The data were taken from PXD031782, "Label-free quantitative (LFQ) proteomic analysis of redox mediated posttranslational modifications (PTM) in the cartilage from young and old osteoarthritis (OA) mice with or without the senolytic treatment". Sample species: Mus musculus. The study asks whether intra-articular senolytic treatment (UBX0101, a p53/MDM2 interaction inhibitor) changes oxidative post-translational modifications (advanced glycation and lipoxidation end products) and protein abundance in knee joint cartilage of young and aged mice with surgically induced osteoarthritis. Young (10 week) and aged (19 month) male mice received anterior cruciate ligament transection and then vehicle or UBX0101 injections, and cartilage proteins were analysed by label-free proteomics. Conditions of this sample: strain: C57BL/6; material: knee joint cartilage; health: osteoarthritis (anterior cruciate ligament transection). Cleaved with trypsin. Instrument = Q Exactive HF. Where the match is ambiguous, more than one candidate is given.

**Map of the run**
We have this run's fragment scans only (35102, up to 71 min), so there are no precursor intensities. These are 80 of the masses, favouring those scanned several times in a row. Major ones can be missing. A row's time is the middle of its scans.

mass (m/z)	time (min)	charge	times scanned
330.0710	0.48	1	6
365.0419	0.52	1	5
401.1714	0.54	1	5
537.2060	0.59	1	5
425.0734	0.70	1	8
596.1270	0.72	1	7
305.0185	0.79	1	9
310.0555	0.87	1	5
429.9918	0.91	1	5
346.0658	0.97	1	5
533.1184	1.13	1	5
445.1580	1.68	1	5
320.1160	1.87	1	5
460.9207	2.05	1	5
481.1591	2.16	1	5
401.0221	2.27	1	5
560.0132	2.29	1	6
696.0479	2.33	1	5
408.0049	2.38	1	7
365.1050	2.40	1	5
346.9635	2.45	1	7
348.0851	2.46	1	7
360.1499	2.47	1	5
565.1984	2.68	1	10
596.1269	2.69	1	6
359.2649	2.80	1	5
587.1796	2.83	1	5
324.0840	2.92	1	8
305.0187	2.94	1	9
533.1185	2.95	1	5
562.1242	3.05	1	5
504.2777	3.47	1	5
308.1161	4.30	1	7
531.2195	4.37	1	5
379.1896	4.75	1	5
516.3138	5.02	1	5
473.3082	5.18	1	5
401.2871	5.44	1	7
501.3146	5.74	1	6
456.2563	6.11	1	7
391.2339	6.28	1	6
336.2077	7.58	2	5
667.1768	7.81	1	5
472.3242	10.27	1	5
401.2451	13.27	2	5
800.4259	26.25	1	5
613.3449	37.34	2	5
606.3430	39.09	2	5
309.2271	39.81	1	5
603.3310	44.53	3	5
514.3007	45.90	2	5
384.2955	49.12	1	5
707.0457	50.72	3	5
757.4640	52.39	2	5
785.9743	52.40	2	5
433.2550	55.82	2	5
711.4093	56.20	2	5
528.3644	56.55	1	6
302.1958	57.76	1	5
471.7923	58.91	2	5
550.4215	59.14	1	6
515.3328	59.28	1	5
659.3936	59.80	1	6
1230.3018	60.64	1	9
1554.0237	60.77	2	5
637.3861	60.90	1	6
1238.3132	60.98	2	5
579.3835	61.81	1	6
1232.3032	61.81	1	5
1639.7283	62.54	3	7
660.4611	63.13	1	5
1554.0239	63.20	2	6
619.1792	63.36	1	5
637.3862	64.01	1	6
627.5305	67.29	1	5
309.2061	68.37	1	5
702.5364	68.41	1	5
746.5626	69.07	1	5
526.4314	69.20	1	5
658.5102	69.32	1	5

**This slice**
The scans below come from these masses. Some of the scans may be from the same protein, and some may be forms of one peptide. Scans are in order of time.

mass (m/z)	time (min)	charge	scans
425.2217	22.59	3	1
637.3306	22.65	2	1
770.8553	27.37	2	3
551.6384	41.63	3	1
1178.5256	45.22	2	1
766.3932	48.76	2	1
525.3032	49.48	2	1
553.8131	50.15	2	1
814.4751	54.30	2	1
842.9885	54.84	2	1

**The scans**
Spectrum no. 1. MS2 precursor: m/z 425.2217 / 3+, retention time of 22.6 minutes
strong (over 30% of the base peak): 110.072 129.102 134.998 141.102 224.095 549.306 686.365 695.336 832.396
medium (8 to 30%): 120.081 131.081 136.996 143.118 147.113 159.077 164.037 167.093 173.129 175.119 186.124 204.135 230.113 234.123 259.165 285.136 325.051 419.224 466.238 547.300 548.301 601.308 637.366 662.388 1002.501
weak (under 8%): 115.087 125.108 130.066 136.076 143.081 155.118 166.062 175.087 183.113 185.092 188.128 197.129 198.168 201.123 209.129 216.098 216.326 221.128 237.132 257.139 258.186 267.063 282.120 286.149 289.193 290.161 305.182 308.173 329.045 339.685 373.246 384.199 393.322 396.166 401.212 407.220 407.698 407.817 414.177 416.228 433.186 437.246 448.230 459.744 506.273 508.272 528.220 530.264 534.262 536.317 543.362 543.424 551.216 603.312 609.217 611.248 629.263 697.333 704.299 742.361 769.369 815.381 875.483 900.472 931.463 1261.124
Shortlist: {"LSAAVHFENTGK": 0.99}
Peak annotations: immonium H = 110.072, immonium F = 120.081, y1-H2O = 129.102, y1 = 147.113, a2 = 173.129, b2-H2O = 183.113, y2-H2O = 186.124, b2 = 201.123, y2 = 204.135, internal SAA = 230.113, y3 = 305.182, internal AVH = 308.173, internal HFE-H2O = 396.166, y4-H2O = 401.212, y7-H2O(2+) = 407.698, internal HFE = 414.177, y4 = 419.224, y8(2+) = 466.238, internal HFEN = 528.220, y6 = 695.336, y7 = 832.396, y8 = 931.463, y9 = 1002.501

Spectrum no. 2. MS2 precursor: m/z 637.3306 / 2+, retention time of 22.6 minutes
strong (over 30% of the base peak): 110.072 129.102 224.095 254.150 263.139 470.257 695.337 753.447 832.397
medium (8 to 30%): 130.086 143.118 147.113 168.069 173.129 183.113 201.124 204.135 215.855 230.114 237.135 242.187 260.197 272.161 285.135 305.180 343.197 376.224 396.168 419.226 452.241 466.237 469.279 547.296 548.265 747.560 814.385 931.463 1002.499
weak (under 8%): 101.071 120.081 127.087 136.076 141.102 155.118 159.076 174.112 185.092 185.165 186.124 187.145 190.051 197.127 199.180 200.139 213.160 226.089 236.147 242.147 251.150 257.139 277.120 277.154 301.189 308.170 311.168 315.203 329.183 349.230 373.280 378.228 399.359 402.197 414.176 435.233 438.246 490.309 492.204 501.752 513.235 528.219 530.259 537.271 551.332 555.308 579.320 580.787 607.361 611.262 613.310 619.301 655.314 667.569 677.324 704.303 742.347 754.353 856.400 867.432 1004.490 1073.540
Same neutral mass as scan 1, at another charge and at about the same time. The peaks in common include scan 1's y2, y3, y4, y6, y7, y8, y8(2+) and y9.
Shortlist: {"LSAAVHFENTGK": 0.99}
Peak annotations: immonium H = 110.072, immonium F = 120.081, y1-H2O = 129.102, y1-NH3 = 130.086, y1 = 147.113, internal SA = 159.076, a2 = 173.129, b2-H2O = 183.113, y2-H2O = 186.124, b2 = 201.124, y2 = 204.135, internal SAA = 230.114, internal VH = 237.135, b3-H2O = 254.150, internal HF-CO = 257.139, b3 = 272.161, internal FE = 277.120, internal HF = 285.135, y3 = 305.180, internal AVH = 308.170, a4 = 315.203, internal SAAV = 329.183, b4 = 343.197, internal HFE-H2O = 396.168, y4-NH3 = 402.197, internal HFE = 414.176, y4 = 419.226, y8(2+) = 466.237, y9(2+) = 501.752, internal HFEN = 528.219, y5-H2O = 530.259, y10(2+) = 537.271, y5 = 548.265, a6 = 551.332, b6 = 579.320, y11(2+) = 580.787, y6-H2O = 677.324, y6 = 695.337, y7-H2O = 814.385, y7 = 832.397, y8 = 931.463, y9 = 1002.499, y10 = 1073.540

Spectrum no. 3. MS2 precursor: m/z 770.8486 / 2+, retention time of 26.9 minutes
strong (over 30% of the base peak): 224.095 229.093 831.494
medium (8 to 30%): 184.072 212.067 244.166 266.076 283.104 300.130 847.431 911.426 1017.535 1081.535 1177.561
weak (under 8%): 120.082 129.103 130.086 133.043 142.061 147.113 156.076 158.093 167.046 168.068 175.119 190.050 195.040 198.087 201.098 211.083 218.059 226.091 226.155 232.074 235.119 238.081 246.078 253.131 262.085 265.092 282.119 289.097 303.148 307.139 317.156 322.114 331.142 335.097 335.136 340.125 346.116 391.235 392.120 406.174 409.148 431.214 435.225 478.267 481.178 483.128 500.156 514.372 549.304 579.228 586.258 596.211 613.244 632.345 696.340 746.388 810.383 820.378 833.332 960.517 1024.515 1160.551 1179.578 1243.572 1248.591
Shortlist: {"NNAC[Carbamidomethyl]GITNM[Oxidation]ASFPK": 0.99}
Peak annotations: immonium F = 120.082, y1-H2O = 129.103, y1-NH3 = 130.086, immonium C(cam) = 133.043, y1 = 147.113, a2 = 201.098, b2-H2O = 211.083, b2-NH3 = 212.067, y2-H2O = 226.155, b2 = 229.093, y2 = 244.166, b3-H2O = 282.119, b3-NH3 = 283.104, internal AC[Carbamidomethyl]G = 289.097, b3 = 300.130, internal C[Carbamidomethyl]GI = 331.142, internal NAC[Carbamidomethyl] = 346.116, y3 = 391.235, y4 = 478.267, b5-NH3 = 500.156, y5 = 549.304, b6-NH3 = 613.244, y6-CH4SO = 632.345, y6 = 696.340, y7-CH4SO = 746.388, y7 = 810.383, y8-CH4SO = 847.431, y8 = 911.426, y9-CH4SO = 960.517, y10-CH4SO = 1017.535, y9 = 1024.515, y10 = 1081.535, y11-CH4SO = 1177.561

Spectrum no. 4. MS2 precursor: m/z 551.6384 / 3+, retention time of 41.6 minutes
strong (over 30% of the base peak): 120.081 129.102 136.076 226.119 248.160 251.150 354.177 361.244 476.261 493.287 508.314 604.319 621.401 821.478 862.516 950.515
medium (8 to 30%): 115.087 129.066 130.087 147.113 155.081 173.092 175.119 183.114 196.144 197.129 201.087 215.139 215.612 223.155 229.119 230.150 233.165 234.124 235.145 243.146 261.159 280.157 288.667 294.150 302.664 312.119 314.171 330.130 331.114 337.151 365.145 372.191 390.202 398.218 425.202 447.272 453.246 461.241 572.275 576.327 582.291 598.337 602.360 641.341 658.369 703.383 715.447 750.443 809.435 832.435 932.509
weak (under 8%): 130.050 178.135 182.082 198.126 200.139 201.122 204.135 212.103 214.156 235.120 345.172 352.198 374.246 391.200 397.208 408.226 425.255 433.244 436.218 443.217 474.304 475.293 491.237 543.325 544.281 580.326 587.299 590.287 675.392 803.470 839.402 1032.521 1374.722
Shortlist: {"LHPQQVEAELFLTK": 0.99}
Peak annotations: immonium F = 120.081, y1-H2O = 129.102, y1-NH3 = 130.087, y1 = 147.113, internal EA-CO = 173.092, internal LT-H2O = 197.129, internal EA = 201.087, internal VE-CO = 201.122, internal LT = 215.139, a2 = 223.155, internal PQ = 226.119, internal VE = 229.119, y2-H2O = 230.150, internal LF-CO = 233.165, internal HP = 235.120, y2 = 248.160, b2 = 251.150, internal LF = 261.159, b5-NH3(2+) = 294.150, b5(2+) = 302.664, internal EAE-H2O = 312.119, internal AEL = 314.171, internal EAE = 330.130, b6(2+) = 352.198, internal PQQ = 354.177, y3 = 361.244, internal ELF-H2O = 372.191, internal LFL = 374.246, internal ELF = 390.202, internal PQQV = 453.246, internal AELF = 461.241, internal LFLT = 475.293, b4 = 476.261, internal HPQQ = 491.237, y4 = 508.314, a5 = 576.327, y10-H2O(2+) = 580.326, internal PQQVE = 582.291, b5-NH3 = 587.299, b5 = 604.319, y5 = 621.401, a6 = 675.392, b6 = 703.383, y6 = 750.443, y7-H2O = 803.470, y7 = 821.478, b7 = 832.435, y8-H2O = 932.509, y8 = 950.515, b9 = 1032.521
Probable second peptide in the scan: QIFIQSVIR [z=2] - y1 = 175.119, y4 = 474.304, y5 = 602.360, y6 = 715.447, y7 = 862.516

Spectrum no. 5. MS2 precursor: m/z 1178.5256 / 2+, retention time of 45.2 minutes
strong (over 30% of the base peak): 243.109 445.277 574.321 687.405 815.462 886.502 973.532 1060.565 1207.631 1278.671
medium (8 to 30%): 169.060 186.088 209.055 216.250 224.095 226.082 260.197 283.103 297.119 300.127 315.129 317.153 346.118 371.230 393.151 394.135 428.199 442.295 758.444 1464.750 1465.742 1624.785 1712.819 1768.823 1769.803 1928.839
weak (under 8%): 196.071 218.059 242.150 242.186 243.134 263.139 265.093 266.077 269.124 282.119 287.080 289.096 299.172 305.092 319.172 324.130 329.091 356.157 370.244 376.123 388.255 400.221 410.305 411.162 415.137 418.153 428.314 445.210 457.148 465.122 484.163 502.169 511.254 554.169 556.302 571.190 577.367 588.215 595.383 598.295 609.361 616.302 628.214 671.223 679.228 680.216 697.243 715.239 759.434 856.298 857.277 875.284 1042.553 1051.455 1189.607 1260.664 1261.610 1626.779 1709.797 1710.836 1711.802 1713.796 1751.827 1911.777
Shortlist: {"NQGQC[Carbamidomethyl]GSC[Carbamidomethyl]WAFSSAGALEGQLK": 0.99}
Peak annotations: internal QG = 186.088, internal C[Carbamidomethyl]G = 218.059, b2-NH3 = 226.082, internal QL = 242.150, y2-H2O = 242.186, b2 = 243.109, internal LE = 243.134, y2 = 260.197, b3-H2O = 282.119, b3-NH3 = 283.103, internal C[Carbamidomethyl]GS-H2O = 287.080, internal QC[Carbamidomethyl] = 289.096, internal EGQ-H2O = 297.119, internal GQL = 299.172, b3 = 300.127, internal C[Carbamidomethyl]GS = 305.092, internal EGQ = 315.129, internal GQC[Carbamidomethyl] = 346.118, y3-H2O = 370.244, y3-NH3 = 371.230, y3 = 388.255, b4-NH3 = 411.162, internal C[Carbamidomethyl]WA = 418.153, y4 = 445.277, internal C[Carbamidomethyl]GSC[Carbamidomethyl] = 465.122, y5-H2O = 556.302, b5-NH3 = 571.190, y5 = 574.321, b5 = 588.215, b6-NH3 = 628.214, y6 = 687.405, b7-NH3 = 715.239, y7 = 758.444, y8 = 815.462, b8-NH3 = 875.284, y9 = 886.502, y10 = 973.532, y11-H2O = 1042.553, y11 = 1060.565, y12 = 1207.631, y13-H2O = 1260.664, y13 = 1278.671, y14 = 1464.750, y14 iso1 = 1465.742, y15 = 1624.785, y16 = 1711.802, y16 iso1 = 1712.819, y17-NH3 = 1751.827, y17 = 1768.823, b18 = 1911.777

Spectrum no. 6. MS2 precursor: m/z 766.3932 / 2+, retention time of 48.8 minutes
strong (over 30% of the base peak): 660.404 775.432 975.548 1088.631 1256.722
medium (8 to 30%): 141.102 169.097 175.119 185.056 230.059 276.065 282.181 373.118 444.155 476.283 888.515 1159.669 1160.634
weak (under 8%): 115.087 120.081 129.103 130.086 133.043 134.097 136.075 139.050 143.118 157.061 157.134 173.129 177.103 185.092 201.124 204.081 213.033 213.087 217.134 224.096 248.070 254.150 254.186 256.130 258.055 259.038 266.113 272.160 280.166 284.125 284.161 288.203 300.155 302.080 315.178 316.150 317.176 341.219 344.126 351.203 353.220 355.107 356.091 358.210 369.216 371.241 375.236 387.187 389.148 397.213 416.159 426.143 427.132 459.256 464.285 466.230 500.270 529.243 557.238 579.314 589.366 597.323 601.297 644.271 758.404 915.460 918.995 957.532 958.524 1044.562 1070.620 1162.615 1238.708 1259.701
Shortlist: {"C[Carbamidomethyl]DPALSLDAITSLR": 0.99}
Peak annotations: a1 = 133.043, internal PA-CO = 141.102, internal PA = 169.097, internal LS-CO = 173.129, y1 = 175.119, internal DP-CO = 185.092, internal LS = 201.124, internal DP = 213.087, a2 = 248.070, internal ALS-H2O = 254.150, b2-H2O = 258.055, internal ALS = 272.160, b2 = 276.065, internal PAL = 282.181, internal DPA = 284.125, y2 = 288.203, internal LDA = 300.155, internal SLD = 316.150, b3-H2O = 355.107, y3-NH3 = 358.210, internal PALS = 369.216, b3 = 373.118, y3 = 375.236, internal SLDA = 387.187, a4 = 416.159, b4-H2O = 426.143, b4 = 444.155, y4-NH3 = 459.256, y4 = 476.283, a5 = 529.243, b5 = 557.238, y5 = 589.366, internal PALSLD = 597.323, b6 = 644.271, y6 = 660.404, y7-NH3 = 758.404, y7 = 775.432, y8 = 888.515, y9-H2O = 957.532, y9-NH3 = 958.524, y9 = 975.548, y10-H2O = 1070.620, y10 = 1088.631, y11 = 1159.669, y12-H2O = 1238.708, y12 = 1256.722

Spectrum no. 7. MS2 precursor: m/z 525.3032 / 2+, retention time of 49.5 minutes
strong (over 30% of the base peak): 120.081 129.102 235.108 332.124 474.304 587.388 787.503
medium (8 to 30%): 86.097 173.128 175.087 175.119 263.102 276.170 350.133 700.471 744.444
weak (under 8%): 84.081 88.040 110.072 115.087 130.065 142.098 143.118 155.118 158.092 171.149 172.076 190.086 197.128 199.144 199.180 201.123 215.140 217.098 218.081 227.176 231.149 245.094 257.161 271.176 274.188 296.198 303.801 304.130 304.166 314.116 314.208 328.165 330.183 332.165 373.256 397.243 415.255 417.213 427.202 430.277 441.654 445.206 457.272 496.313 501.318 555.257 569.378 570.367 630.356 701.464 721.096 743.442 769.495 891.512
Shortlist: {"DFSLLTVVR": 0.99}
Peak annotations: immonium L/I = 86.097, a1 = 88.040, immonium F = 120.081, y1-NH3 = 158.092, internal VV-CO = 171.149, internal SL-CO = 173.128, y1 = 175.119, internal LT-H2O = 197.128, internal VV = 199.144, internal LL-CO = 199.180, internal SL = 201.123, internal LT = 215.140, internal LL = 227.176, a2 = 235.108, b2-H2O = 245.094, y2-NH3 = 257.161, b2 = 263.102, y2 = 274.188, internal SLL-H2O = 296.198, internal SLL = 314.208, b3-H2O = 332.124, b3 = 350.133, y3 = 373.256, internal SLLT = 415.255, b4-H2O = 445.206, y4 = 474.304, y5-H2O = 569.378, y5-NH3 = 570.367, y5 = 587.388, y6 = 700.471, y7-H2O = 769.495, y7 = 787.503

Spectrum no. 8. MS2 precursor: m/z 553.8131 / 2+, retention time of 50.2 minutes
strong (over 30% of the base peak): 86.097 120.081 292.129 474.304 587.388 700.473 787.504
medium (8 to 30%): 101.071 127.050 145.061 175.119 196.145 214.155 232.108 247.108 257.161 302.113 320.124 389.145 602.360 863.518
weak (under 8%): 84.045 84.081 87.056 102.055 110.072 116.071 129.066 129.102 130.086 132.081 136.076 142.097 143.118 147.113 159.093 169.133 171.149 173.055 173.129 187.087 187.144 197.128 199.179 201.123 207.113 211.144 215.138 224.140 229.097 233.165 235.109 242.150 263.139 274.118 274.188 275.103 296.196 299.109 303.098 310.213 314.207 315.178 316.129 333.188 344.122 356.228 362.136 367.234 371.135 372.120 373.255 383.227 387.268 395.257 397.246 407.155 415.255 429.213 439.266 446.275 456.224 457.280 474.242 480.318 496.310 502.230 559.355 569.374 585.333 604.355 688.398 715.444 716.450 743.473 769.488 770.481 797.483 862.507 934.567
Relative to scan 7, this peptide measures about 57.02 Da heavier. Recurring here: that scan's y1, y2, y3, y4, y5, y6 and y7. Shifted by that mass: scan 7's b2 to 320.124, b3 to 407.155.
Shortlist: {"[Carbamidomethyl]-DFSLLTVVR": 0.80, "D[Carbamidomethyl]FSLLTVVR": 0.10}
Peak annotations for the leading candidate: immonium L/I = 86.097, immonium F = 120.081, a1 = 145.061, b1 = 173.055, internal SL-CO = 173.129, y1 = 175.119, internal LT-CO = 187.144, internal LT-H2O = 197.128, internal SL = 201.123, internal FS-CO = 207.113, internal LT = 215.138, internal FS = 235.109, y2-NH3 = 257.161, y2 = 274.188, a2 = 292.129, internal SLL-H2O = 296.196, b2-H2O = 302.113, internal SLL = 314.207, b2 = 320.124, y3-NH3 = 356.228, y3 = 373.255, b3-H2O = 389.145, b3 = 407.155, internal SLLT = 415.255, y4-NH3 = 457.280, y4 = 474.304, b4-H2O = 502.230, y5-H2O = 569.374, y5 = 587.388, y6 = 700.473, y7-H2O = 769.488, y7-NH3 = 770.481, y7 = 787.504, y8 = 934.567

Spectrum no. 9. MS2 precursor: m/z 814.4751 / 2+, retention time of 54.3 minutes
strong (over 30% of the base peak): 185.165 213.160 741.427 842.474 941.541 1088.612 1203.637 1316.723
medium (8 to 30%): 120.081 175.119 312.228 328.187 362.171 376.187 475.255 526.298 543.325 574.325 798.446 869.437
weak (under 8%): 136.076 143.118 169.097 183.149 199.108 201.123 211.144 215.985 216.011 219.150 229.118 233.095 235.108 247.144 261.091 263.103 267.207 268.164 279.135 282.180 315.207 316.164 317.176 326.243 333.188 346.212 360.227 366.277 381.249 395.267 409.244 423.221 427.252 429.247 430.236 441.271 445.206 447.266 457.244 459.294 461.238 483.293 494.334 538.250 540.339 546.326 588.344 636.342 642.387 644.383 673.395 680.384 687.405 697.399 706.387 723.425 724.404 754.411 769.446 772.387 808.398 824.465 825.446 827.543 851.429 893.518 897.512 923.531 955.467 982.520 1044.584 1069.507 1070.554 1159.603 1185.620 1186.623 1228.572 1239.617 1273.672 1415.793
Shortlist: {"VLVLDFVTPTPLGTR": 0.99}
Peak annotations: immonium F = 120.081, y1 = 175.119, internal PL-CO = 183.149, a2 = 185.165, internal TP = 199.108, internal VT = 201.123, internal PL = 211.144, b2 = 213.160, internal FV-CO = 219.150, internal LD = 229.118, internal DF-CO = 235.108, internal FV = 247.144, internal DF = 263.103, internal PLG = 268.164, b3 = 312.228, y3-NH3 = 316.164, internal LVL = 326.243, internal VLD = 328.187, y3 = 333.188, internal DFV = 362.171, internal LDF = 376.187, internal PTPL = 409.244, y4-NH3 = 429.247, internal LVLD = 441.271, internal VLDF = 475.255, y5-NH3 = 526.298, b5 = 540.339, y5 = 543.325, b6 = 687.405, y7-NH3 = 724.404, y7 = 741.427, y8-H2O = 824.465, y8-NH3 = 825.446, y8 = 842.474, y9-H2O = 923.531, y9 = 941.541, y10 = 1088.612, y11-H2O = 1185.620, y11-H2O iso1 = 1186.623, y11 = 1203.637, y12 = 1316.723, y13 = 1415.793

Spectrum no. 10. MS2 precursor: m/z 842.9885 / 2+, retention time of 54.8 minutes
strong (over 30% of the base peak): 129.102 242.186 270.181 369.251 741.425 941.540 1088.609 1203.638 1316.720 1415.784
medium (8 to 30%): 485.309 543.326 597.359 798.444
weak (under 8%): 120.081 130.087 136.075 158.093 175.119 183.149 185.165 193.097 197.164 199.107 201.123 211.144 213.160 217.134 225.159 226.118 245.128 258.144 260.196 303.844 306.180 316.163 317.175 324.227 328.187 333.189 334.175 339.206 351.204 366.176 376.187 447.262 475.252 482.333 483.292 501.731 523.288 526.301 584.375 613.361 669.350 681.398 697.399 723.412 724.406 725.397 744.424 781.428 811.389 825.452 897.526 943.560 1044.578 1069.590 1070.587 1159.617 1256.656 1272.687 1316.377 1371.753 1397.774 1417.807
Against scan 9, the neutral mass is about 57.03 Da heavier. Recurring here: scan 9's y3, y5, y7, y9, y10, y11, y12 and y13. Moved by the same mass: that scan's b2 to 270.181, b3 to 369.251, b5 to 597.359, b6 to 744.424.
Shortlist: {"[Carbamidomethyl]-VLVLDFVTPTPLGTR": 0.65}
Peak annotations: immonium F = 120.081, a1 = 129.102, y1-NH3 = 158.093, y1 = 175.119, internal PL-CO = 183.149, internal LV-CO = 185.165, internal TP = 199.107, internal VT = 201.123, internal PL = 211.144, internal LV = 213.160, a2 = 242.186, b2 = 270.181, y3-NH3 = 316.163, internal VLD = 328.187, y3 = 333.189, b3 = 369.251, internal LDF = 376.187, internal VLDF = 475.252, b4 = 482.333, y5-NH3 = 526.301, y5 = 543.326, b5 = 597.359, y7-H2O = 723.412, y7-NH3 = 724.406, y7 = 741.425, b6 = 744.424, y8-NH3 = 825.452, y9 = 941.540, y10-H2O = 1070.587, y10 = 1088.609, y11 = 1203.638, y12 = 1316.720, y13-H2O = 1397.774, y13 = 1415.784

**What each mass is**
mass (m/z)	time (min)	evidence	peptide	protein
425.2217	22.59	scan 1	LSAAVHFENTGK	Mmp13
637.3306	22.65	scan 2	LSAAVHFENTGK	Mmp13
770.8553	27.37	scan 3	NNAC[Carbamidomethyl]GITNM[Oxidation]ASFPK	Ctsk
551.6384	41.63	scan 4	LHPQQVEAELFLTK	Mmp13
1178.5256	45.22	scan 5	NQGQC[Carbamidomethyl]GSC[Carbamidomethyl]WAFSSAGALEGQLK	Ctsk
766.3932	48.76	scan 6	C[Carbamidomethyl]DPALSLDAITSLR	Mmp13
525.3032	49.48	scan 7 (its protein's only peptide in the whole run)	DFSLLTVVR	Col11a2 (rests on one peptide)
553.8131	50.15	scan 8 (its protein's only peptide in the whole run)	[Carbamidomethyl]-DFSLLTVVR (site uncertain)	Col11a2 (rests on one peptide)
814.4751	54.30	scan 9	VLVLDFVTPTPLGTR	Txnrd1
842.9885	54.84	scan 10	[Carbamidomethyl]-VLVLDFVTPTPLGTR (uncertain)	Txnrd1, if the peptide is right

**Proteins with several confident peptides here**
- Scans 1, 2, 4 and 6: 3 peptides of Collagenase 3 (Mmp13, P33435). These scans cover residues 285-298, 312-325 and 383-394 of its 472 residues.
- Scans 3 and 5: 2 peptides of Cathepsin K (Ctsk, P55097). These scans cover residues 132-153 and 315-328 of its 329 residues.